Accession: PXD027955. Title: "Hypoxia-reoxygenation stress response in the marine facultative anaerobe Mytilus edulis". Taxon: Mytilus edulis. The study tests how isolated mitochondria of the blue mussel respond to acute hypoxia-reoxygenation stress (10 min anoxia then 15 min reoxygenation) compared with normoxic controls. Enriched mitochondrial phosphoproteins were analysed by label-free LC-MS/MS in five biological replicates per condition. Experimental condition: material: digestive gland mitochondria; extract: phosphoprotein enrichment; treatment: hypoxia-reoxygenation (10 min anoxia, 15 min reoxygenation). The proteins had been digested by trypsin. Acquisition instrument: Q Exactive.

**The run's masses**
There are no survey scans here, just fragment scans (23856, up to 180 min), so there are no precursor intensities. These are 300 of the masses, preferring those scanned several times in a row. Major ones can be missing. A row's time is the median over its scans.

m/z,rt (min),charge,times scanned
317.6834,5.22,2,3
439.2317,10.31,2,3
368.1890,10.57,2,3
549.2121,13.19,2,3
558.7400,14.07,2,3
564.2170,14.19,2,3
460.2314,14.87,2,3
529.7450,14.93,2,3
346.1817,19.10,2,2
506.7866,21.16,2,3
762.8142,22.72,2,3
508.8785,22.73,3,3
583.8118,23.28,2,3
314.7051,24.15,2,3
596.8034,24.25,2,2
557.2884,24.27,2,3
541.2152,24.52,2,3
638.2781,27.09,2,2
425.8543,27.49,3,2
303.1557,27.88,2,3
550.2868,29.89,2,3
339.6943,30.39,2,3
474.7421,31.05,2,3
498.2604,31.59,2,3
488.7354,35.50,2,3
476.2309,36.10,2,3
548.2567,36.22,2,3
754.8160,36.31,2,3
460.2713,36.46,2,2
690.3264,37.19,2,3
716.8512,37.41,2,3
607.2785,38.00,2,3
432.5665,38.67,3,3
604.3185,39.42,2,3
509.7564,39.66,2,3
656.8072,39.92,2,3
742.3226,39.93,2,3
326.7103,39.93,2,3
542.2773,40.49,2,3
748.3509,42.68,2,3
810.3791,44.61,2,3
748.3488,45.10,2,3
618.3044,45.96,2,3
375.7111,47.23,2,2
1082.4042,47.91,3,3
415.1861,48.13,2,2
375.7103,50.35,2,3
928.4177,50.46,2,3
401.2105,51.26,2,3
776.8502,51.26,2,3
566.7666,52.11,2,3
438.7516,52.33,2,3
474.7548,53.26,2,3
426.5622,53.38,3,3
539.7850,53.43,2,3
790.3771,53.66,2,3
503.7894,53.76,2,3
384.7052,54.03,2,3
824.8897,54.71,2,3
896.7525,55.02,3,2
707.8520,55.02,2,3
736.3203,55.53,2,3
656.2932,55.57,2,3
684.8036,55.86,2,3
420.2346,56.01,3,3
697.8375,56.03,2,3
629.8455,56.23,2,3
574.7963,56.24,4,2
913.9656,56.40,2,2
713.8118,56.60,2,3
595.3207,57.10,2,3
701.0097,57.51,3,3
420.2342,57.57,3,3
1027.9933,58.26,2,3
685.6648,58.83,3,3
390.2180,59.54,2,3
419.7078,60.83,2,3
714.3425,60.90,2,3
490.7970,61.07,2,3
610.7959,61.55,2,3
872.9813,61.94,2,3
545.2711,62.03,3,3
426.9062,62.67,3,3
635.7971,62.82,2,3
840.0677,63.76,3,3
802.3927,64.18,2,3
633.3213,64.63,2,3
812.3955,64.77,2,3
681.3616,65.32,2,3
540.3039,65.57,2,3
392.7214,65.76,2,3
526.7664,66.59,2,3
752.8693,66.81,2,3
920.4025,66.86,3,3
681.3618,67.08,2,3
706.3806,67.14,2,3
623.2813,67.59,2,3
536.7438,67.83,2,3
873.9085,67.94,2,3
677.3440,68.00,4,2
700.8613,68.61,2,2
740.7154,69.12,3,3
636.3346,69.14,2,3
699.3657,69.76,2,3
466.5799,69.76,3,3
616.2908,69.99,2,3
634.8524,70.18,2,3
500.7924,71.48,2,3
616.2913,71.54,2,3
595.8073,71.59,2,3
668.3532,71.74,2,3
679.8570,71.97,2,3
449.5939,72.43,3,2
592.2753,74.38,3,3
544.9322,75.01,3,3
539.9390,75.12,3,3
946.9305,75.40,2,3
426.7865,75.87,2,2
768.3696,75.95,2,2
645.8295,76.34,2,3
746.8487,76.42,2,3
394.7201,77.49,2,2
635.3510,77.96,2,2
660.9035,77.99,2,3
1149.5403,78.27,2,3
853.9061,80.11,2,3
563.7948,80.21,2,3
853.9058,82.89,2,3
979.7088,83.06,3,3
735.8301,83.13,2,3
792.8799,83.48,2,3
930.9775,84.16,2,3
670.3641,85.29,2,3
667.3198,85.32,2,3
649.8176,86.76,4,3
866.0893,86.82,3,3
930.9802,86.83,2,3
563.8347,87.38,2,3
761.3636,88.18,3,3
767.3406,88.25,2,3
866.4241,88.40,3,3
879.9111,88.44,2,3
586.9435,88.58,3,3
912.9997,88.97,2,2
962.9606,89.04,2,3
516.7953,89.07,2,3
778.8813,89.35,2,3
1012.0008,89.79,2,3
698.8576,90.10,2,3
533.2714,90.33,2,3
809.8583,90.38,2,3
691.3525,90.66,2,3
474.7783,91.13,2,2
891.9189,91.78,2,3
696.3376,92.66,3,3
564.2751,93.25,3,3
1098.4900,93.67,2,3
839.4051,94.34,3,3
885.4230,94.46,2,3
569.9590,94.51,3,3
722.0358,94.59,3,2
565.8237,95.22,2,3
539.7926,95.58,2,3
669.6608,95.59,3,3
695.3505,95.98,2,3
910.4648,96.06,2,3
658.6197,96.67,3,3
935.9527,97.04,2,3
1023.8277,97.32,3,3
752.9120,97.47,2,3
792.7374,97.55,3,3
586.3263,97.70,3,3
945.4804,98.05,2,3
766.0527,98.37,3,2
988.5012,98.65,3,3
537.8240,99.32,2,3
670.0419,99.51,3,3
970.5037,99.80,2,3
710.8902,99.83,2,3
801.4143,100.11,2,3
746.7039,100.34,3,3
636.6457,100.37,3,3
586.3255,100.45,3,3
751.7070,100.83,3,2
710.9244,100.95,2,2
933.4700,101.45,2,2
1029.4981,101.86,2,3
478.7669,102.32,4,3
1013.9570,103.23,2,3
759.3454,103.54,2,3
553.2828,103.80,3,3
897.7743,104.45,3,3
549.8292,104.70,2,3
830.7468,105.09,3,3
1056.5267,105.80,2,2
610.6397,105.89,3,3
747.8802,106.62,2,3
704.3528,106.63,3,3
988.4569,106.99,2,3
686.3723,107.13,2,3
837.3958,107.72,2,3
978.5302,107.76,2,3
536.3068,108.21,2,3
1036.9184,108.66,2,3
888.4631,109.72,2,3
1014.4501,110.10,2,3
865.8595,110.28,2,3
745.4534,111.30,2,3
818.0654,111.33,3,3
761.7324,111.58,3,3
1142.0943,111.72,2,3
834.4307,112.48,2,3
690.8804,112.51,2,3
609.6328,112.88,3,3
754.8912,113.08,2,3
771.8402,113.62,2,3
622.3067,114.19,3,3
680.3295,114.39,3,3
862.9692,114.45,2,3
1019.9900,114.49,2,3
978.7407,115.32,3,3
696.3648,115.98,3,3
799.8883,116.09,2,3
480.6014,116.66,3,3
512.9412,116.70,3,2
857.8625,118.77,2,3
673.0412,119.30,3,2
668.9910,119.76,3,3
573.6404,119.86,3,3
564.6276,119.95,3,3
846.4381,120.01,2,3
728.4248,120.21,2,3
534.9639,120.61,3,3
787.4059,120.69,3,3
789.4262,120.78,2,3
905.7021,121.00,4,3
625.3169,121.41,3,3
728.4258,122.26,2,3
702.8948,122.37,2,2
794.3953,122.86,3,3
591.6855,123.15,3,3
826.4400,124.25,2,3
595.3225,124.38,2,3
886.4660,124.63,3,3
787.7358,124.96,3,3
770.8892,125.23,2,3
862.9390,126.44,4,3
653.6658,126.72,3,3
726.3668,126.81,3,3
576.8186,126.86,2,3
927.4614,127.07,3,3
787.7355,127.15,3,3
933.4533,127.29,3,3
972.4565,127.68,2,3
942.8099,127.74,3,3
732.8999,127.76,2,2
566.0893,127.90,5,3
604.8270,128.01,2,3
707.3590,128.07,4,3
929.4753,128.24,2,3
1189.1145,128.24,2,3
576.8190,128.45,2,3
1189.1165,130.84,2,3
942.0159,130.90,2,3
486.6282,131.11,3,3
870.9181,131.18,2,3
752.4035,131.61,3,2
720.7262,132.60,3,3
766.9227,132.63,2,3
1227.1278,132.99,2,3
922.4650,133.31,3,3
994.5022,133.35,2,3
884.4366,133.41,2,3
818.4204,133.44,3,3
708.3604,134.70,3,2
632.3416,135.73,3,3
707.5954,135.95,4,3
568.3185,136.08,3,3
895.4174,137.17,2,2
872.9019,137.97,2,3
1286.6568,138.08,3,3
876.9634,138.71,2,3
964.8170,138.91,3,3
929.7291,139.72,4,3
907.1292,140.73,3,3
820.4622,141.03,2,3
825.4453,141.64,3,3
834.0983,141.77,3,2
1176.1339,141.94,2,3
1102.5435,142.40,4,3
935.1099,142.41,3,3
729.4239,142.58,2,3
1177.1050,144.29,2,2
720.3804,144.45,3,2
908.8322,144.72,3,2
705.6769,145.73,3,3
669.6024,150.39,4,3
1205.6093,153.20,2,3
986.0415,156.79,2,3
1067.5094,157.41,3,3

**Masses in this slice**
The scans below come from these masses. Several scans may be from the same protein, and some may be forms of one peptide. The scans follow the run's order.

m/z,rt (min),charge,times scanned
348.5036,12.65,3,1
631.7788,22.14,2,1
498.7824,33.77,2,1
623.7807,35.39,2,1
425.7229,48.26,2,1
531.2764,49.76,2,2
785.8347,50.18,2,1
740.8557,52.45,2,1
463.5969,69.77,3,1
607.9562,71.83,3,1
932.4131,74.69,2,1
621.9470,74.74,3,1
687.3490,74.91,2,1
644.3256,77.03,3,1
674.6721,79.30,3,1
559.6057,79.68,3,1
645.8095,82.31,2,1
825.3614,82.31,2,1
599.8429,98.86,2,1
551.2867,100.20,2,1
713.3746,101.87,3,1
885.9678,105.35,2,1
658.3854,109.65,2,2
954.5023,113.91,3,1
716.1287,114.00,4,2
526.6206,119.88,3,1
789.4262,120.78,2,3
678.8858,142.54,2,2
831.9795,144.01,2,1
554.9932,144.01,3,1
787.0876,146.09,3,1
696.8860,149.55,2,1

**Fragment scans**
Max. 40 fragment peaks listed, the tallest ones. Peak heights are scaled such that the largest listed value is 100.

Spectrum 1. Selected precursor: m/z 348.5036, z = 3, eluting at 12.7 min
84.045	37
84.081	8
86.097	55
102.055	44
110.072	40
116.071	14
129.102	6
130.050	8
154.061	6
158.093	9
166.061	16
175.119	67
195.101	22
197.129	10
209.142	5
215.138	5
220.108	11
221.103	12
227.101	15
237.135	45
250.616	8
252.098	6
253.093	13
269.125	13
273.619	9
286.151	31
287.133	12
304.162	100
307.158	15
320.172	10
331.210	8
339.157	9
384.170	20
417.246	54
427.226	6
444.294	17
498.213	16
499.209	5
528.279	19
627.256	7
Rank 1: VHM[Oxidation]NELER (99%)
Identified fragments: 84.05 -> imm E-H2O, 86.10 -> imm L/I, 102.06 -> imm E, 110.07 -> imm H, 158.09 -> y1-NH3, 175.12 -> y1, 209.14 -> a2, 237.14 -> b2, 286.15 -> y2-H2O, 287.13 -> y2-NH3, 304.16 -> y2, 320.17 -> b3-CH4SO, 384.17 -> b3, 417.25 -> y3, 498.21 -> b4, 528.28 -> y4-H2O, 627.26 -> b5

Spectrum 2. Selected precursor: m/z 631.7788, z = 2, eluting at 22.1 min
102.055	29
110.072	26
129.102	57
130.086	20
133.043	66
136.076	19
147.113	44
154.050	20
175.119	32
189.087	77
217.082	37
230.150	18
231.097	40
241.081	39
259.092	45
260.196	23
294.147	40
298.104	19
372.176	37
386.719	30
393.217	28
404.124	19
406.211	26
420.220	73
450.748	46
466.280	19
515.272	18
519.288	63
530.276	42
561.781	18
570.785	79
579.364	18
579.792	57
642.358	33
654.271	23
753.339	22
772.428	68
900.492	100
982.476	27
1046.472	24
Rank 1: SEC[Carbamidomethyl]NELHVM[Oxidation]K (99%)
Identified fragments: 102.06 -> imm E, 110.07 -> imm H, 129.10 -> y1-H2O, 130.09 -> y1-NH3, 133.04 -> imm C(cam), 147.11 -> y1, 189.09 -> a2, 217.08 -> b2, 230.15 -> y2-CH4SO, 294.15 -> y2, 393.22 -> y3, 404.12 -> EC[Carbamidomethyl]N internal, 466.28 -> y4-CH4SO, 530.28 -> y4, 579.36 -> y5-CH4SO, 982.48 -> y8-CH4SO, 1046.47 -> y8

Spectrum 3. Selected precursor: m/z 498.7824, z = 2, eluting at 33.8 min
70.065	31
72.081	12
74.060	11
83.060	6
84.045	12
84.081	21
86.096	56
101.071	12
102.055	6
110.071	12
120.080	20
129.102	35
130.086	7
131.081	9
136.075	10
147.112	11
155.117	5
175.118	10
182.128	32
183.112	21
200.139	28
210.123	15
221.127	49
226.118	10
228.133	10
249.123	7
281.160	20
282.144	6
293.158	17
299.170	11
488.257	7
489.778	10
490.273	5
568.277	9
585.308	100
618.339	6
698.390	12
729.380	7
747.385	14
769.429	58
Rank 1: QVALPQQGR (99%)
Identified fragments: 70.07 -> imm P, 72.08 -> imm V, 84.05 -> imm Q-NH3, 86.10 -> imm L/I, 101.07 -> a1, 175.12 -> y1, 200.14 -> a2, 210.12 -> b2-H2O, 226.12 -> PQ internal, 228.13 -> b2, 281.16 -> b3-H2O, 282.14 -> b3-NH3, 293.16 -> y5++, 299.17 -> b3, 488.26 -> y4, 489.78 -> prec-H2O++, 490.27 -> prec-NH3++, 568.28 -> y5-NH3, 585.31 -> y5, 698.39 -> y6, 769.43 -> y7

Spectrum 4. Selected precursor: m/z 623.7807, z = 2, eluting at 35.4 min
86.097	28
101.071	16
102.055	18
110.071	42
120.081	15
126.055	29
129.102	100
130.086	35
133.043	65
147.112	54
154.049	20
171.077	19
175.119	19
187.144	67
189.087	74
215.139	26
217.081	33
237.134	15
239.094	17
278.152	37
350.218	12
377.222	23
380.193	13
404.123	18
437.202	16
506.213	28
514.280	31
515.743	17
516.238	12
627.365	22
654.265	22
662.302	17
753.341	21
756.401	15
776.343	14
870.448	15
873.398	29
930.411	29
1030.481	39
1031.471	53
Relative to scan 2, the neutral mass is about 16.00 Da lighter. The peaks in common include that scan's b2 and y1. Shifted by that mass: scan 2's y2 to 278.15, y3 to 377.22, y4 to 514.28, y8 to 1030.48.
Rank 1: SEC[Carbamidomethyl]NELHVMK (99%)
Identified fragments: 86.10 -> imm L/I, 102.06 -> imm E, 110.07 -> imm H, 129.10 -> y1-H2O, 130.09 -> y1-NH3, 133.04 -> imm C(cam), 147.11 -> y1, 189.09 -> a2, 217.08 -> b2, 278.15 -> y2, 350.22 -> LHV internal, 377.22 -> y3, 380.19 -> ELH internal, 404.12 -> EC[Carbamidomethyl]N internal, 514.28 -> y4, 515.74 -> y8++, 627.37 -> y5, 756.40 -> y6, 870.45 -> y7, 1030.48 -> y8

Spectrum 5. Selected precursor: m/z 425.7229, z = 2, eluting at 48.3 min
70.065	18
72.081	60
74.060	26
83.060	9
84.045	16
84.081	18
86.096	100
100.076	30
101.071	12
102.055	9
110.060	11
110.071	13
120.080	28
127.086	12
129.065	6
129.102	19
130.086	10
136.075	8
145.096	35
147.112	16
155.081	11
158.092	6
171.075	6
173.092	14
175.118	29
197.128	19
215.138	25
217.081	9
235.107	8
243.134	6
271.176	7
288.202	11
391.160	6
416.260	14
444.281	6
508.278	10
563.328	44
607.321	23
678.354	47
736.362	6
Rank 1: ATDFQIR (99%)
Identified fragments: 74.06 -> imm T, 84.05 -> imm Q-NH3, 86.10 -> imm L/I, 101.07 -> imm Q, 120.08 -> imm F, 145.10 -> a2, 155.08 -> b2-H2O, 158.09 -> y1-NH3, 173.09 -> b2, 175.12 -> y1, 217.08 -> TD internal, 271.18 -> y2-NH3, 288.20 -> y2, 391.16 -> DFQ internal, 416.26 -> y3, 563.33 -> y4, 678.35 -> y5

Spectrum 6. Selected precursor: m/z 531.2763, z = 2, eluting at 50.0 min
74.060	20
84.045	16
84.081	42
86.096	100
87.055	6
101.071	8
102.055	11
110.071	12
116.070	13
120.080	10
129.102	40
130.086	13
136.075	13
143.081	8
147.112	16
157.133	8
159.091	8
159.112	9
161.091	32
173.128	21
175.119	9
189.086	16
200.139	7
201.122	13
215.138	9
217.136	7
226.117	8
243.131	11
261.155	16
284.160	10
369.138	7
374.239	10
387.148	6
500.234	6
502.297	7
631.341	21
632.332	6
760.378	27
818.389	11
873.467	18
Rank 1: TSLEEQLNK (99%)
Identified fragments: 74.06 -> a1, 84.05 -> imm E-H2O, 84.08 -> imm K-NH3, 86.10 -> imm L/I, 87.06 -> imm N, 101.07 -> imm Q, 102.06 -> imm E, 129.10 -> y1-H2O, 130.09 -> y1-NH3, 147.11 -> y1, 161.09 -> a2, 173.13 -> SL-CO internal, 189.09 -> b2, 201.12 -> SL internal, 215.14 -> LE-CO internal, 243.13 -> LE internal, 261.16 -> y2, 284.16 -> b3-H2O, 369.14 -> EEQ-H2O internal, 374.24 -> y3, 387.15 -> EEQ internal, 500.23 -> LEEQ internal, 502.30 -> y4, 631.34 -> y5, 760.38 -> y6, 873.47 -> y7

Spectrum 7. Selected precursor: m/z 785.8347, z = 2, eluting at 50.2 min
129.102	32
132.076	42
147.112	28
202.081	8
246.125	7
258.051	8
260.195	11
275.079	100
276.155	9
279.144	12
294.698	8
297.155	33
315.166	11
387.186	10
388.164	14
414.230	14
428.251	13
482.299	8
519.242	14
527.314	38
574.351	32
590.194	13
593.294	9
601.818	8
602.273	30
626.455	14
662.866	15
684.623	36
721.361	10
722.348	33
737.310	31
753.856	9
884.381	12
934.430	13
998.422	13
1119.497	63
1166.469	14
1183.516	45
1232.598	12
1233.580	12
Rank 1: NC[Carbamidomethyl]IGQNFAM[Oxidation]NEEK (99%)
Identified fragments: 129.10 -> y1-H2O, 147.11 -> y1, 258.05 -> b2-NH3, 275.08 -> b2, 276.16 -> y2, 387.19 -> y3-H2O, 388.16 -> b3, 519.24 -> y4, 602.27 -> y5-CH4SO, 737.31 -> y6, 884.38 -> y7, 934.43 -> y8-CH4SO, 998.42 -> y8, 1119.50 -> y10-CH4SO, 1166.47 -> b10, 1183.52 -> y10

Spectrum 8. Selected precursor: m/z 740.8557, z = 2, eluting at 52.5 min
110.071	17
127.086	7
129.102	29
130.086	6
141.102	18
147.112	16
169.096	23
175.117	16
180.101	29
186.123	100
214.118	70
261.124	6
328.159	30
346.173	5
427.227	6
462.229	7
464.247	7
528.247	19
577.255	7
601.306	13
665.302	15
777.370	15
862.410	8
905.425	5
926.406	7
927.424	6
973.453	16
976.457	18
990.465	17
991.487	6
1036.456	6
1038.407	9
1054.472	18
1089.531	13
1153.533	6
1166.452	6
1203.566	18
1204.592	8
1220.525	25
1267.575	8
Rank 1: NVNVQNFHM[Oxidation]SFK (99%)
Identified fragments: 110.07 -> imm H, 129.10 -> y1-H2O, 130.09 -> y1-NH3, 147.11 -> y1, 186.12 -> a2, 214.12 -> b2, 328.16 -> b3, 427.23 -> b4, 464.25 -> y4-CH4SO, 528.25 -> y4, 601.31 -> y5-CH4SO, 665.30 -> y5, 862.41 -> y7-CH4SO, 926.41 -> y7, 1036.46 -> y8-H2O, 1054.47 -> y8, 1153.53 -> y9, 1267.58 -> y10

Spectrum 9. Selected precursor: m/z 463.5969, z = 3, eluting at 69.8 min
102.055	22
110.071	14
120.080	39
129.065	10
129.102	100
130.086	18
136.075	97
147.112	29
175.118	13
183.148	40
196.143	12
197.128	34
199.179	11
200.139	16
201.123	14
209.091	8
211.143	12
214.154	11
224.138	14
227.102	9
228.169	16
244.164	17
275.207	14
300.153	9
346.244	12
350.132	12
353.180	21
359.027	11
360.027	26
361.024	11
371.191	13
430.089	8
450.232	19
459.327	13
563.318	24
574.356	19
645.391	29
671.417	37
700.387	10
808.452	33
Rank 1: KKNAEELTTNLK (30%); or HRYGTLSDLKAK (25%)
Identified fragments for the leading candidate: 102.06 -> imm E, 129.10 -> b2++, 130.09 -> y1-NH3, 147.11 -> y1, 671.42 -> y6-H2O

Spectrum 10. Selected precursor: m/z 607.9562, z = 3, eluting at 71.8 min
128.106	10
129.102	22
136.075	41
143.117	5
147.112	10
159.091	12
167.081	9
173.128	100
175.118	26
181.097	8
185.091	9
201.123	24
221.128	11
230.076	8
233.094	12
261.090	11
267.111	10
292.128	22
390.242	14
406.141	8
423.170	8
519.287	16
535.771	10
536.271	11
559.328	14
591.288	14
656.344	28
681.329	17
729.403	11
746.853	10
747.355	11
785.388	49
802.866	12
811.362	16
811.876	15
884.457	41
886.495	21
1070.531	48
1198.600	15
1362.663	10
Rank 1: TVEMYQWVEHESKR (99%)
Identified fragments: 136.08 -> imm Y, 159.09 -> imm W, 173.13 -> a2, 175.12 -> y1, 201.12 -> b2, 233.09 -> EM-CO internal, 261.09 -> EM internal, 292.13 -> YQ internal, 390.24 -> y3, 423.17 -> MYQ internal, 519.29 -> y4, 535.77 -> y8++, 536.27 -> y8++ 13C, 591.29 -> y9-NH3++, 656.34 -> y5, 681.33 -> y10++, 746.85 -> y11++, 747.36 -> y11++ 13C, 785.39 -> y6, 802.87 -> y12-NH3++, 884.46 -> y7, 1070.53 -> y8, 1198.60 -> y9

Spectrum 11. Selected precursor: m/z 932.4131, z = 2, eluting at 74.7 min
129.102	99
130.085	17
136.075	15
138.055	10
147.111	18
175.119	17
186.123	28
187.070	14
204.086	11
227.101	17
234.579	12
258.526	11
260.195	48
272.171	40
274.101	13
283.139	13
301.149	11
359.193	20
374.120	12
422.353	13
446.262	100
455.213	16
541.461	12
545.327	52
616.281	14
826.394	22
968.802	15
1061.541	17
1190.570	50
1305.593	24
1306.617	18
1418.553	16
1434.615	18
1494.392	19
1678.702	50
Rank 1: GKDEEDEEC[Carbamidomethyl]NIVGELK (99%)
Identified fragments: 129.10 -> y1-H2O, 130.09 -> y1-NH3, 147.11 -> y1, 186.12 -> b2, 187.07 -> GE internal, 260.20 -> y2, 283.14 -> b3-H2O, 301.15 -> b3, 374.12 -> DEE internal, 446.26 -> y4, 545.33 -> y5, 1061.54 -> y9, 1190.57 -> y10, 1305.59 -> y11, 1418.55 -> b12, 1434.62 -> y12, 1678.70 -> y14

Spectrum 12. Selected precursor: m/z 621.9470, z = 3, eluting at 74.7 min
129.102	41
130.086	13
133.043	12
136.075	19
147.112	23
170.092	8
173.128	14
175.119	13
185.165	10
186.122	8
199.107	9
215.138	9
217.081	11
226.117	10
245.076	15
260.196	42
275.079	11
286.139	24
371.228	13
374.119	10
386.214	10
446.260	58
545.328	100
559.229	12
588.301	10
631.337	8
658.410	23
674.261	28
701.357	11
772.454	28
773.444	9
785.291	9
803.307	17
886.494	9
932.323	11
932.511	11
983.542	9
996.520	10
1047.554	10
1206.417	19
The same neutral mass as scan 11, at another charge and at about the same time. Recurring here: scan 11's b2, y1, y2, y4 and y5.
Rank 1: GKDEEDEEC[Carbamidomethyl]NIVGELK (99%)
Identified fragments: 129.10 -> y1-H2O, 130.09 -> y1-NH3, 133.04 -> imm C(cam), 147.11 -> y1, 186.12 -> b2, 217.08 -> DE-CO internal, 245.08 -> DE internal, 260.20 -> y2, 275.08 -> C[Carbamidomethyl]N internal, 286.14 -> VGE internal, 371.23 -> y3-H2O, 374.12 -> DEE internal, 446.26 -> y4, 545.33 -> y5, 559.23 -> b5, 658.41 -> y6, 674.26 -> b6, 772.45 -> y7, 785.29 -> b7-H2O, 803.31 -> b7, 1206.42 -> b10

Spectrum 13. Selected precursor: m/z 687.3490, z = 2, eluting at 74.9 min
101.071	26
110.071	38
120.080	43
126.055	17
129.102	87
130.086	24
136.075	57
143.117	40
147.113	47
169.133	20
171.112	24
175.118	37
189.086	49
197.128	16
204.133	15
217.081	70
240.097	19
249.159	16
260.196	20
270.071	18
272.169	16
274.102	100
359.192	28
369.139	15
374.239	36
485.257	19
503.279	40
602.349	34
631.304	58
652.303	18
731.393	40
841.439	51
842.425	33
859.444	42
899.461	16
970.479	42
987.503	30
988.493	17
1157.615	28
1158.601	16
Rank 1: SEGLQQEVENLK (99%)
Identified fragments: 101.07 -> imm Q, 129.10 -> y1-H2O, 130.09 -> y1-NH3, 143.12 -> GL-CO internal, 147.11 -> y1, 171.11 -> GL internal, 189.09 -> a2, 217.08 -> b2, 260.20 -> y2, 274.10 -> b3, 374.24 -> y3, 485.26 -> y8-H2O++, 503.28 -> y4, 602.35 -> y5, 731.39 -> y6, 841.44 -> y7-H2O, 842.43 -> y7-NH3, 859.44 -> y7, 970.48 -> y8-NH3, 987.50 -> y8, 1157.62 -> y10

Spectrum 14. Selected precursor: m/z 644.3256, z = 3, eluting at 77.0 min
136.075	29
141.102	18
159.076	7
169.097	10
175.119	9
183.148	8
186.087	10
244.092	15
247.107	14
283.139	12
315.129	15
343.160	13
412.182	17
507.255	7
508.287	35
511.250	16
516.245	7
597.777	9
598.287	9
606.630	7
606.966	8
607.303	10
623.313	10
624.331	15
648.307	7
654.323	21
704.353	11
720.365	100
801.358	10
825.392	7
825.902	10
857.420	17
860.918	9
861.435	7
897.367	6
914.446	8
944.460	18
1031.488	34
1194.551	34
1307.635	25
Rank 1: IPANEVLYSSHPDYIGR (99%)
Identified fragments: 136.08 -> imm Y, 141.10 -> PA-CO internal, 169.10 -> PA internal, 175.12 -> y1, 183.15 -> a2, 186.09 -> AN internal, 244.09 -> NE internal, 283.14 -> PAN internal, 315.13 -> ANE internal, 343.16 -> NEV internal, 412.18 -> PANE internal, 507.26 -> b5-H2O, 508.29 -> y4, 511.25 -> PANEV internal, 516.25 -> y9++, 597.78 -> y10++, 606.63 -> y16+++, 606.97 -> y16+++ 13C, 607.30 -> b6-NH3, 623.31 -> y5, 624.33 -> b6, 654.32 -> y11++, 720.37 -> y6, 825.39 -> y14++, 857.42 -> y7, 860.92 -> y15++, 944.46 -> y8, 1031.49 -> y9, 1194.55 -> y10, 1307.64 -> y11

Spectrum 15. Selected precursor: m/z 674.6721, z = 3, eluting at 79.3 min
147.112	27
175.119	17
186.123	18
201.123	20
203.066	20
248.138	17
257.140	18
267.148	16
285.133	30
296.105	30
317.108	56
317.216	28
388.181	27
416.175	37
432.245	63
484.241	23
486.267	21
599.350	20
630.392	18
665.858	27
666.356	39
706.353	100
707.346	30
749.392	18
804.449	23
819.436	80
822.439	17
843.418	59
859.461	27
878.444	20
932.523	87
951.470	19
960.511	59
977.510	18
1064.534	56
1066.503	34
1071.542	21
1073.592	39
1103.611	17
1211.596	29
Rank 1: KAGTQIEDIDEDFKN[Deamidated]GLK (98%)
Identified fragments: 147.11 -> y1, 317.22 -> y3, 432.25 -> y4, 486.27 -> b5, 599.35 -> b6, 822.44 -> y7, 843.42 -> b8, 951.47 -> y8, 1066.50 -> y9, 1071.54 -> b10

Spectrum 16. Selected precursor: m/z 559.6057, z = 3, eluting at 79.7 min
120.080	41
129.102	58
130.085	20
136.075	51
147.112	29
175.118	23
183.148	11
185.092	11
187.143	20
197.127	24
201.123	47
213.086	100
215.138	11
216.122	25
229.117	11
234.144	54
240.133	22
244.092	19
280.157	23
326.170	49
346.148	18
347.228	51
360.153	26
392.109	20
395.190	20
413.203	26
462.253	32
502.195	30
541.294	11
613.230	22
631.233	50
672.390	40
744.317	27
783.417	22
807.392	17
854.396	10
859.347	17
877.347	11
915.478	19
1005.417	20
Rank 1: EKM[Oxidation]DELDQLPDISK (99%)
Identified fragments: 129.10 -> y1-H2O, 130.09 -> y1-NH3, 147.11 -> y1, 185.09 -> PD-CO internal, 201.12 -> IS internal, 213.09 -> PD internal, 229.12 -> LD internal, 234.14 -> y2, 240.13 -> b2-H2O, 244.09 -> DQ internal, 280.16 -> y5++, 326.17 -> LPD internal, 347.23 -> y3, 392.11 -> M[Oxidation]DE internal, 413.20 -> PDIS internal, 462.25 -> y4, 502.20 -> b4-H2O, 541.29 -> y5-H2O, 631.23 -> b5-H2O, 672.39 -> y6, 744.32 -> b6-H2O, 783.42 -> y7-NH3, 859.35 -> b7-H2O, 915.48 -> y8, 1005.42 -> b8

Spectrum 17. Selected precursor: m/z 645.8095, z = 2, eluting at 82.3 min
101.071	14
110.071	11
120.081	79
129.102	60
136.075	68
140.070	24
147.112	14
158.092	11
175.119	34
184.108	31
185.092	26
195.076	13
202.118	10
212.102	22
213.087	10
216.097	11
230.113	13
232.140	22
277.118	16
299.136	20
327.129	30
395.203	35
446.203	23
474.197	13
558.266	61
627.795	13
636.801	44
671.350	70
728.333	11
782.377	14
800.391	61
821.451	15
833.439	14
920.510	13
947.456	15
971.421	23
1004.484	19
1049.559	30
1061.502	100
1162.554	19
Rank 1: QTGGFELYYGR (99%)
Identified fragments: 101.07 -> a1, 120.08 -> imm F, 136.08 -> imm Y, 158.09 -> y1-NH3, 175.12 -> y1, 202.12 -> a2, 212.10 -> b2-H2O, 213.09 -> b2-NH3, 216.10 -> TGG internal, 230.11 -> b2, 232.14 -> y2, 277.12 -> FE internal, 327.13 -> b4-NH3, 395.20 -> y3, 474.20 -> b5-NH3, 558.27 -> y4, 636.80 -> prec-H2O++, 671.35 -> y5, 782.38 -> y6-H2O, 800.39 -> y6, 947.46 -> y7, 1004.48 -> y8, 1061.50 -> y9, 1162.55 -> y10

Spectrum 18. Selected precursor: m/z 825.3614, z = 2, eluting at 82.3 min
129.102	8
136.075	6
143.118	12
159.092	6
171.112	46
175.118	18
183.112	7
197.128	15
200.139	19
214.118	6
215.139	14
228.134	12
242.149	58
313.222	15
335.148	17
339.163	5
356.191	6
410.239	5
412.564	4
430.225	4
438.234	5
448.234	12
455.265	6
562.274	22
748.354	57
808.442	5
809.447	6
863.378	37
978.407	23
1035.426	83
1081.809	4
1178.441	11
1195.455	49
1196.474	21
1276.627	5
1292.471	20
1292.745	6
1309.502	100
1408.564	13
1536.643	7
Rank 1: IGAVNC[Carbamidomethyl]GDDWNLC[Carbamidomethyl]R (99%)
Identified fragments: 143.12 -> a2, 159.09 -> imm W, 171.11 -> b2, 175.12 -> y1, 200.14 -> NL-CO internal, 214.12 -> VN internal, 228.13 -> NL internal, 242.15 -> b3, 335.15 -> y2, 430.23 -> y3-H2O, 438.23 -> b5-NH3, 448.23 -> y3, 455.27 -> b5, 562.27 -> y4, 748.35 -> y5, 863.38 -> y6, 978.41 -> y7, 1035.43 -> y8, 1178.44 -> y9-NH3, 1195.46 -> y9, 1292.47 -> y10-NH3, 1309.50 -> y10, 1408.56 -> y11

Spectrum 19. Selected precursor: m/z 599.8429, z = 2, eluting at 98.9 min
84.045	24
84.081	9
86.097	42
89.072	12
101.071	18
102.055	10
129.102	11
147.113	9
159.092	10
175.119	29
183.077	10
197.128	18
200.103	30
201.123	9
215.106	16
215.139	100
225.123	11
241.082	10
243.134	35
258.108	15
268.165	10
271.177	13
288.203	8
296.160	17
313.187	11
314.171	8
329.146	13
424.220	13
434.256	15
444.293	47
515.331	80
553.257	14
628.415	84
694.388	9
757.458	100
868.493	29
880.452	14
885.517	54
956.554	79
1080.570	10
Rank 1: ELAQELAGVIR (99%)
Identified fragments: 84.05 -> imm E-H2O, 86.10 -> imm L/I, 101.07 -> imm Q, 102.06 -> a1, 175.12 -> y1, 200.10 -> AQ internal, 215.14 -> a2, 225.12 -> b2-H2O, 243.13 -> b2, 258.11 -> QE internal, 271.18 -> y2-NH3, 288.20 -> y2, 296.16 -> b3-H2O, 313.19 -> LAQ internal, 314.17 -> b3, 329.15 -> AQE internal, 424.22 -> b4-H2O, 434.26 -> y8-H2O++, 444.29 -> y4, 515.33 -> y5, 553.26 -> b5-H2O, 628.42 -> y6, 757.46 -> y7, 868.49 -> y8-NH3, 885.52 -> y8, 956.55 -> y9

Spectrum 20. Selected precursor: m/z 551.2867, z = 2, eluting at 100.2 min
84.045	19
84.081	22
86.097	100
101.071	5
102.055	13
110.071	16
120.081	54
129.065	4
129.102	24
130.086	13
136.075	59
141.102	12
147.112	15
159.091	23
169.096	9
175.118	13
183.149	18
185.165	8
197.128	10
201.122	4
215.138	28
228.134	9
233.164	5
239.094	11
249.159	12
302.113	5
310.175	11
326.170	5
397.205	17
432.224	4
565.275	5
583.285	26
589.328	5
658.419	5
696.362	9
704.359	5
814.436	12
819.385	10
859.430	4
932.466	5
Rank 1: ELYIWSYK (99%)
Identified fragments: 84.05 -> imm E-H2O, 84.08 -> imm K-NH3, 86.10 -> imm L/I, 102.06 -> a1, 129.10 -> y1-H2O, 130.09 -> y1-NH3, 136.08 -> imm Y, 147.11 -> y1, 159.09 -> imm W, 215.14 -> a2, 310.18 -> y2, 397.21 -> y3, 565.28 -> y4-H2O, 583.29 -> y4, 696.36 -> y5, 859.43 -> y6

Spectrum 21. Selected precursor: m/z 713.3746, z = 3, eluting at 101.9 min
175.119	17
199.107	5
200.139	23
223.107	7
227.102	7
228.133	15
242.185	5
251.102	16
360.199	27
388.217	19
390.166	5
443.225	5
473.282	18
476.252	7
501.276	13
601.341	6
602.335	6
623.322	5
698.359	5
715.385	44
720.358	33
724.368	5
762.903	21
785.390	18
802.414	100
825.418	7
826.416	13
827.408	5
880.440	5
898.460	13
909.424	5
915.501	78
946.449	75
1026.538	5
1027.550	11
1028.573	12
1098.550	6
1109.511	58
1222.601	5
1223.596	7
Rank 1: unknown

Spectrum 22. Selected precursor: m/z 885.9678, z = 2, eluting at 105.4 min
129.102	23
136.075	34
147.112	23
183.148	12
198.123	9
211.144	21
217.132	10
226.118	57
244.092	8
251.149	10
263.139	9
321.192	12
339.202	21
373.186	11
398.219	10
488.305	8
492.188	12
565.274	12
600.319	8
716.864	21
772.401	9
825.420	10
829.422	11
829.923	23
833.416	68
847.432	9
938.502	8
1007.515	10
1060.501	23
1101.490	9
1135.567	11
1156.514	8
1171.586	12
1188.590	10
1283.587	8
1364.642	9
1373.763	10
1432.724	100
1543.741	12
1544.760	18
Rank 1: IPQPFQNIGC[Carbamidomethyl]QDLLK (99%)
Identified fragments: 129.10 -> y1-H2O, 147.11 -> y1, 183.15 -> a2, 198.12 -> PQ-CO internal, 211.14 -> b2, 226.12 -> PQ internal, 244.09 -> QD internal, 321.19 -> b3-H2O, 339.20 -> b3, 373.19 -> QPF internal, 488.31 -> y4, 716.86 -> y12++, 825.42 -> b7, 829.42 -> y14++, 833.42 -> y7, 938.50 -> b8, 1171.59 -> y10-NH3, 1188.59 -> y10, 1432.72 -> y12, 1543.74 -> y13-NH3

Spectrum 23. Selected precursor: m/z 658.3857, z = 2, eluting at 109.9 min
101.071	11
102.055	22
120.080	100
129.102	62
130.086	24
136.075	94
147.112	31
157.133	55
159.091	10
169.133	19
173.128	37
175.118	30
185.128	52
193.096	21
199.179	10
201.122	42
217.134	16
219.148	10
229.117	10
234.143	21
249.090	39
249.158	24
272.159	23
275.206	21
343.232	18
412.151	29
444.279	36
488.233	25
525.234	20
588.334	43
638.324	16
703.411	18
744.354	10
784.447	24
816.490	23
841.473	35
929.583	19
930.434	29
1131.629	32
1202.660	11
Rank 1: LASDLLEWIKK (99%)
Identified fragments: 102.06 -> imm E, 129.10 -> y1-H2O, 130.09 -> y1-NH3, 147.11 -> y1, 157.13 -> a2, 159.09 -> imm W, 185.13 -> b2, 272.16 -> b3, 275.21 -> y2, 703.41 -> y5, 816.49 -> y6, 929.58 -> y7, 1131.63 -> y9, 1202.66 -> y10

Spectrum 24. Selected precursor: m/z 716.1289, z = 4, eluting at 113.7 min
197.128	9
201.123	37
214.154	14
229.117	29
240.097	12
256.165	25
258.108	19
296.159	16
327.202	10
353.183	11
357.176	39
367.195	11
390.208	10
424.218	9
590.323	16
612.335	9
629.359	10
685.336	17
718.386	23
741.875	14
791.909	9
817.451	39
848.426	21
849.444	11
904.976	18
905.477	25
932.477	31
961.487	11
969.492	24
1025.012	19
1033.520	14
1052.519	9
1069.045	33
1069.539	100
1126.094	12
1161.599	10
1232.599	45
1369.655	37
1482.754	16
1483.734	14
Rank 1: VEQIAAIAQELNVLHYHDVQTVNTR (99%)
Identified fragments: 201.12 -> a2, 229.12 -> b2, 240.10 -> EQ-H2O internal, 256.17 -> IAA internal, 258.11 -> EQ internal, 327.20 -> LNV internal, 357.18 -> b3, 390.21 -> y3, 590.32 -> y5, 612.34 -> b6, 685.34 -> y11++, 718.39 -> y6, 741.88 -> y12++, 817.45 -> y7, 848.43 -> y14++, 904.98 -> y15++, 905.48 -> y15++ 13C, 932.48 -> y8, 969.49 -> y16++, 1025.01 -> y17-NH3++, 1033.52 -> y17++, 1052.52 -> y9-NH3, 1069.05 -> y18++, 1069.54 -> y9, 1232.60 -> y10, 1369.66 -> y11, 1482.75 -> y12

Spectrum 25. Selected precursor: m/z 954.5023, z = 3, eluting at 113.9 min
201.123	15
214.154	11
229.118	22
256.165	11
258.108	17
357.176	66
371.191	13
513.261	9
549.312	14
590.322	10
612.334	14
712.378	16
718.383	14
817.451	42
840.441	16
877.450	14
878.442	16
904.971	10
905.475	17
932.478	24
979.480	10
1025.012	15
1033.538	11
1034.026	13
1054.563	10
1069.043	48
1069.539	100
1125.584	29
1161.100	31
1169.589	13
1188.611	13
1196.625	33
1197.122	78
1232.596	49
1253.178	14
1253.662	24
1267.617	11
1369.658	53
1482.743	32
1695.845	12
The same neutral mass as scan 24, in a different charge state and at about the same time. The peaks in common include scan 24's y7, y8, y9, y10, y11, y12, y15++ and y18++.
Rank 1: VEQIAAIAQELNVLHYHDVQTVNTR (99%)
Identified fragments: 201.12 -> a2, 229.12 -> b2, 256.17 -> IAA internal, 258.11 -> EQ internal, 357.18 -> b3, 371.19 -> EQI internal, 590.32 -> y5, 612.33 -> b6, 718.38 -> y6, 817.45 -> y7, 904.97 -> y15++, 905.48 -> y15++ 13C, 932.48 -> y8, 1025.01 -> y17-NH3++, 1069.04 -> y18++, 1069.54 -> y9, 1125.58 -> y19++, 1161.10 -> y20++, 1196.63 -> y21++, 1197.12 -> y21++ 13C, 1232.60 -> y10, 1369.66 -> y11, 1482.74 -> y12, 1695.85 -> y14

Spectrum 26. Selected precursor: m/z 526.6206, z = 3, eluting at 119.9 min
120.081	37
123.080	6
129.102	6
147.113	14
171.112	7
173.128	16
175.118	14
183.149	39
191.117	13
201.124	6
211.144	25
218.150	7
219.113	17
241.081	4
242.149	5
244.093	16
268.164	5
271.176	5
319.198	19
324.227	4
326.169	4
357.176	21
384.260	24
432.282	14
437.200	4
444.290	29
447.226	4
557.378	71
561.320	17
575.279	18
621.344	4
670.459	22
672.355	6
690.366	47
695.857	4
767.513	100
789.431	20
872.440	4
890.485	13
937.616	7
Rank 1: FAIQDITVEELTAK (99%)
Identified fragments: 120.08 -> imm F, 129.10 -> y1-H2O, 147.11 -> y1, 191.12 -> a2, 201.12 -> y2-NH3, 218.15 -> y2, 219.11 -> b2, 319.20 -> y3, 357.18 -> IQD internal, 432.28 -> y4, 561.32 -> y5, 575.28 -> b5, 672.36 -> y6-H2O, 690.37 -> y6, 789.43 -> y7, 890.49 -> y8
Likely co-fragmented peptide: LGLPILGVIR [z=2] - 171.11 -> b2, 175.12 -> y1, 444.29 -> y4, 557.38 -> y5, 670.46 -> y6, 767.51 -> y7, 937.62 -> y9

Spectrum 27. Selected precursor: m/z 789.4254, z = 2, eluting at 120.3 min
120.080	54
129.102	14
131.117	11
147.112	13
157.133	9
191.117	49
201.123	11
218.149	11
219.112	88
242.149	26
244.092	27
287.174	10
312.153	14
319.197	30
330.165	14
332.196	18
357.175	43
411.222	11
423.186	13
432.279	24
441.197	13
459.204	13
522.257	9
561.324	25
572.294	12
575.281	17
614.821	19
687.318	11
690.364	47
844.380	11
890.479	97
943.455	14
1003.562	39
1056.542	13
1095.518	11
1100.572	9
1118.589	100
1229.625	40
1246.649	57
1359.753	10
Same neutral mass as scan 26, in a different charge state and at about the same time. The peaks in common include scan 26's b5, y1, y2, y3, y4, y5, y6 and y8.
Rank 1: FAIQDITVEELTAK (99%)
Identified fragments: 120.08 -> imm F, 129.10 -> y1-H2O, 147.11 -> y1, 191.12 -> a2, 201.12 -> y2-NH3, 218.15 -> y2, 219.11 -> b2, 242.15 -> IQ internal, 244.09 -> QD internal, 312.15 -> DIT-H2O internal, 319.20 -> y3, 330.17 -> DIT internal, 332.20 -> b3, 357.18 -> IQD internal, 432.28 -> y4, 459.20 -> TVEE internal, 561.32 -> y5, 575.28 -> b5, 614.82 -> y11-H2O++, 690.36 -> y6, 890.48 -> y8, 1003.56 -> y9, 1100.57 -> y10-H2O, 1118.59 -> y10, 1229.63 -> y11-NH3, 1246.65 -> y11

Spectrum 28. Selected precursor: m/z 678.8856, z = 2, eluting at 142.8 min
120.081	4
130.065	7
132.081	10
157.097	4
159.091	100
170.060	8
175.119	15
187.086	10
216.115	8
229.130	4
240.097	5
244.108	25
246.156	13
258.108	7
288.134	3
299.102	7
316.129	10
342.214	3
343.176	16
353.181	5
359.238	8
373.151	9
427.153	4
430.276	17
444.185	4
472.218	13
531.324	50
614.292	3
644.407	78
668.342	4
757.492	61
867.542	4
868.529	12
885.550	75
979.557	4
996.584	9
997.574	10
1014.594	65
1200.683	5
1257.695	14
Rank 1: VGWEQLLTAIAR (99%)
Identified fragments: 157.10 -> b2, 159.09 -> imm W, 175.12 -> y1, 229.13 -> y2-NH3, 240.10 -> EQ-H2O internal, 244.11 -> GW internal, 246.16 -> y2, 258.11 -> EQ internal, 288.13 -> WE-CO internal, 316.13 -> WE internal, 342.21 -> y3-NH3, 343.18 -> b3, 359.24 -> y3, 373.15 -> GWE internal, 430.28 -> y4, 444.19 -> WEQ internal, 472.22 -> b4, 531.32 -> y5, 644.41 -> y6, 757.49 -> y7, 867.54 -> y8-H2O, 868.53 -> y8-NH3, 885.55 -> y8, 996.58 -> y9-H2O, 997.57 -> y9-NH3, 1014.59 -> y9, 1257.70 -> y11

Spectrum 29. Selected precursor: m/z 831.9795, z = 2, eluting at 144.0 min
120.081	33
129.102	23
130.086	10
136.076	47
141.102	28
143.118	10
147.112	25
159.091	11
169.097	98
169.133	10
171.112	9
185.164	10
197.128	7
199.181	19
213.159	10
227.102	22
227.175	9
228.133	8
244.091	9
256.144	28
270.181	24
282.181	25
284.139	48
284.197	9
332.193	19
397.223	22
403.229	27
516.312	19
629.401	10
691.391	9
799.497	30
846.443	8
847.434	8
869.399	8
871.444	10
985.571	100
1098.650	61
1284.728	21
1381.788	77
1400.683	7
Rank 1: PALPWLGEGLLLAGGAK (99%)
Identified fragments: 129.10 -> y1-H2O, 130.09 -> y1-NH3, 141.10 -> a2, 143.12 -> LG-CO internal, 147.11 -> y1, 159.09 -> imm W, 169.10 -> b2, 171.11 -> LG internal, 199.18 -> LL-CO internal, 227.18 -> LL internal, 244.09 -> GEG internal, 256.14 -> PW-CO internal, 282.18 -> b3, 284.14 -> PW internal, 284.20 -> GLL internal, 332.19 -> y4, 397.22 -> LPW internal, 403.23 -> y5, 516.31 -> y6, 629.40 -> y7, 691.39 -> y14++, 799.50 -> y9, 846.44 -> b8-H2O, 985.57 -> y11, 1098.65 -> y12, 1284.73 -> y13, 1381.79 -> y14

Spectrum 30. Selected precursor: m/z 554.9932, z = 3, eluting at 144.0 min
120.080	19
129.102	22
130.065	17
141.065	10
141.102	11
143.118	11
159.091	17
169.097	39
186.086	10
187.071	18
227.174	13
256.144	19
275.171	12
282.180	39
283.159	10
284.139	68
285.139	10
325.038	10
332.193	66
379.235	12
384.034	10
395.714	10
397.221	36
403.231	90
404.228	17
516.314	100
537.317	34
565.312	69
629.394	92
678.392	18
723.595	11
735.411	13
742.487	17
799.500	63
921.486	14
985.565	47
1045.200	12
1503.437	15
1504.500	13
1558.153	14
Same neutral mass as scan 29, in a different charge state and at about the same time. Shared peaks include scan 29's b2, b3, y4, y5, y6, y7, y9 and y11.
Rank 1: PALPWLGEGLLLAGGAK (99%)
Identified fragments: 129.10 -> y1-H2O, 141.10 -> a2, 159.09 -> imm W, 169.10 -> b2, 186.09 -> AGG internal, 187.07 -> GE internal, 227.17 -> LL internal, 256.14 -> PW-CO internal, 275.17 -> y3, 282.18 -> b3, 284.14 -> PW internal, 332.19 -> y4, 379.24 -> b4, 397.22 -> LPW internal, 403.23 -> y5, 516.31 -> y6, 537.32 -> a5, 565.31 -> b5, 629.39 -> y7, 678.39 -> b6, 735.41 -> b7, 742.49 -> y8, 799.50 -> y9, 921.49 -> b9, 985.57 -> y11

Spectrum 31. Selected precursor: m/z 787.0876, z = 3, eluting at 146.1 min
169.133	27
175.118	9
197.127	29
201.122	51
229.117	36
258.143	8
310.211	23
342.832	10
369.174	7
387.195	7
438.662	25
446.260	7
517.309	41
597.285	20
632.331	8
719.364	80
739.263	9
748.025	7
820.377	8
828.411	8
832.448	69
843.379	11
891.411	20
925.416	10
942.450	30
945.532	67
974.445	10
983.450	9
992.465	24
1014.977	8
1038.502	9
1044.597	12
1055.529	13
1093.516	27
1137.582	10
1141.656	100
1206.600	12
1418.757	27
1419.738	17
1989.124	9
Rank 1: DIVESAVNIGGYPVLLSDTAGLR (99%)
Identified fragments: 169.13 -> PV-CO internal, 175.12 -> y1, 197.13 -> PV internal, 201.12 -> a2, 229.12 -> b2, 258.14 -> SAV internal, 310.21 -> PVL internal, 517.31 -> y5, 597.29 -> b6-H2O, 632.33 -> y6, 719.36 -> y7, 828.41 -> b8, 832.45 -> y8, 945.53 -> y9, 1038.50 -> b11-NH3, 1044.60 -> y10, 1055.53 -> b11, 1141.66 -> y11, 1418.76 -> y14

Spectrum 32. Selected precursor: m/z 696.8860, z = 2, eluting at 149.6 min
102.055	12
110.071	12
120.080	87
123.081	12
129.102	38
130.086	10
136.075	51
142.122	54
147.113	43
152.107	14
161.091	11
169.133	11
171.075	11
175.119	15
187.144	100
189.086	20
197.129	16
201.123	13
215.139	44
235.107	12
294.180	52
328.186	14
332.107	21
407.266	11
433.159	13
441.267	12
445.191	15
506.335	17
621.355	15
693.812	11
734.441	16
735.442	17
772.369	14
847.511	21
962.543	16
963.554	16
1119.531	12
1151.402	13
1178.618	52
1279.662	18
Rank 1: ITSEDILDVIFK (99%)
Identified fragments: 102.06 -> imm E, 120.08 -> imm F, 129.10 -> y1-H2O, 130.09 -> y1-NH3, 147.11 -> y1, 161.09 -> TS-CO internal, 171.08 -> TS-H2O internal, 187.14 -> a2, 189.09 -> TS internal, 197.13 -> b2-H2O, 215.14 -> b2, 294.18 -> y2, 328.19 -> LDV internal, 332.11 -> SED internal, 407.27 -> y3, 441.27 -> ILDV internal, 445.19 -> SEDI internal, 506.34 -> y4, 621.36 -> y5, 734.44 -> y6, 962.54 -> y8, 963.55 -> y8 13C, 1178.62 -> y10, 1279.66 -> y11

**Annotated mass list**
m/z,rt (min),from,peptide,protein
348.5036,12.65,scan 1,VHM[Oxidation]NELER,F-actin cross-linking protein (A0A8S3Q5J1)
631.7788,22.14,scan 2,SEC[Carbamidomethyl]NELHVM[Oxidation]K,DNAJC10 (A0A8S3TVC8)
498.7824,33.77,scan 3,QVALPQQGR,MYOF (A0A8S3QE80)
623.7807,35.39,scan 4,SEC[Carbamidomethyl]NELHVMK,DNAJC10 (A0A8S3TVC8)
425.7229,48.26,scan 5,ATDFQIR,MYOF (A0A8S3QE80)
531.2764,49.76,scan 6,TSLEEQLNK,F-actin cross-linking protein (A0A8S3Q5J1)
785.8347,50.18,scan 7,NC[Carbamidomethyl]IGQNFAM[Oxidation]NEEK,CYP4B1 (A0A8S3RKW4)
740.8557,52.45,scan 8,NVNVQNFHM[Oxidation]SFK,F-actin cross-linking protein (A0A8S3Q5J1)
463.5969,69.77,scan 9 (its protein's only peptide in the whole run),KKNAEELTTNLK (only a guess),"ATP-dependent RNA helicase DDX42 (A0A8S3R7N2), if the peptide is right (rests on one peptide)"
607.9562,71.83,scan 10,TVEMYQWVEHESKR,Transmembrane protein 43 (A0A8S3QMJ4)
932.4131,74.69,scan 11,GKDEEDEEC[Carbamidomethyl]NIVGELK,MYOF (A0A8S3QE80)
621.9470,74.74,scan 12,GKDEEDEEC[Carbamidomethyl]NIVGELK,MYOF (A0A8S3QE80)
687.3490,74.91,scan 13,SEGLQQEVENLK,Dynactin subunit 1 (A0A8S3PUC1)
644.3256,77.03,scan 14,IPANEVLYSSHPDYIGR,MYOF (A0A8S3QE80)
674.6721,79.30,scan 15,KAGTQIEDIDEDFKN[Deamidated]GLK,F-actin cross-linking protein (A0A8S3Q5J1)
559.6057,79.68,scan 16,EKM[Oxidation]DELDQLPDISK,SH3BP2 (A0A8S3V4Z8)
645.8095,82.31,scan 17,QTGGFELYYGR,DNAJC10 (A0A8S3TVC8)
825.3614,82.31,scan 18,IGAVNC[Carbamidomethyl]GDDWNLC[Carbamidomethyl]R,DNAJC10 (A0A8S3TVC8)
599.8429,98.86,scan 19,ELAQELAGVIR,DNAJC10 (A0A8S3TVC8)
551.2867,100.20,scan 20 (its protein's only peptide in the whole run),ELYIWSYK,Uncharacterized protein (A0A8S3SAZ6) (rests on one peptide)
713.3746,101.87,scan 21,no label,-
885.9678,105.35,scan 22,IPQPFQNIGC[Carbamidomethyl]QDLLK,SH3BP2 (A0A8S3V4Z8)
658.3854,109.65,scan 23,LASDLLEWIKK,F-actin cross-linking protein (A0A8S3Q5J1)
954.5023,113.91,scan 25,VEQIAAIAQELNVLHYHDVQTVNTR,F-actin cross-linking protein (A0A8S3Q5J1)
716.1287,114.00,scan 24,VEQIAAIAQELNVLHYHDVQTVNTR,F-actin cross-linking protein (A0A8S3Q5J1)
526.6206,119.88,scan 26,FAIQDITVEELTAK,F-actin cross-linking protein (A0A8S3Q5J1)
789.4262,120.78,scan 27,FAIQDITVEELTAK,F-actin cross-linking protein (A0A8S3Q5J1)
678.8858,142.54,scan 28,VGWEQLLTAIAR,F-actin cross-linking protein (A0A8S3Q5J1)
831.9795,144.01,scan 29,PALPWLGEGLLLAGGAK,CYP4B1 (A0A8S3RKW4)
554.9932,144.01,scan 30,PALPWLGEGLLLAGGAK,CYP4B1 (A0A8S3RKW4)
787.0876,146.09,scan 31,DIVESAVNIGGYPVLLSDTAGLR,MnmE (A0A8S3TYR5)
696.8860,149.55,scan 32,ITSEDILDVIFK,MnmE (A0A8S3TYR5)

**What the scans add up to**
- Scans 1, 6, 8, 15, 23, 24, 25, 26, 27 and 28: 8 peptides of F-actin cross-linking protein (MEDL_7186, A0A8S3Q5J1). These scans cover residues 44-61, 131-144, 160-171, 279-289, 448-472, 658-666, 679-686 and 711-722 of its 888 residues.
- Scans 2, 4, 17, 18 and 19: 4 peptides of DNAJC10 (MEDL_47764, A0A8S3TVC8). These scans cover residues 650-674, 876-885 and 894-904 of its 1137 residues.
- Scans 3, 5, 11, 12 and 14: 4 peptides of MYOF (MEDL_10205, A0A8S3QE80). These scans cover residues 209-215, 669-677, 756-772 and 1463-1478 of its 2019 residues.
- Scans 7, 29 and 30: 2 peptides of CYP4B1 (MEDL_21671, A0A8S3RKW4). These scans cover residues 362-374 and 487-503 of its 904 residues.
- Scans 16 and 22: 2 peptides of SH3BP2 (MEDL_64307, A0A8S3V4Z8). These scans cover residues 8-22 and 245-258 of its 429 residues.
- Scans 31 and 32: 2 peptides of MnmE (MEDL_46574, A0A8S3TYR5). These scans cover residues 561-583 and 780-791 of its 797 residues.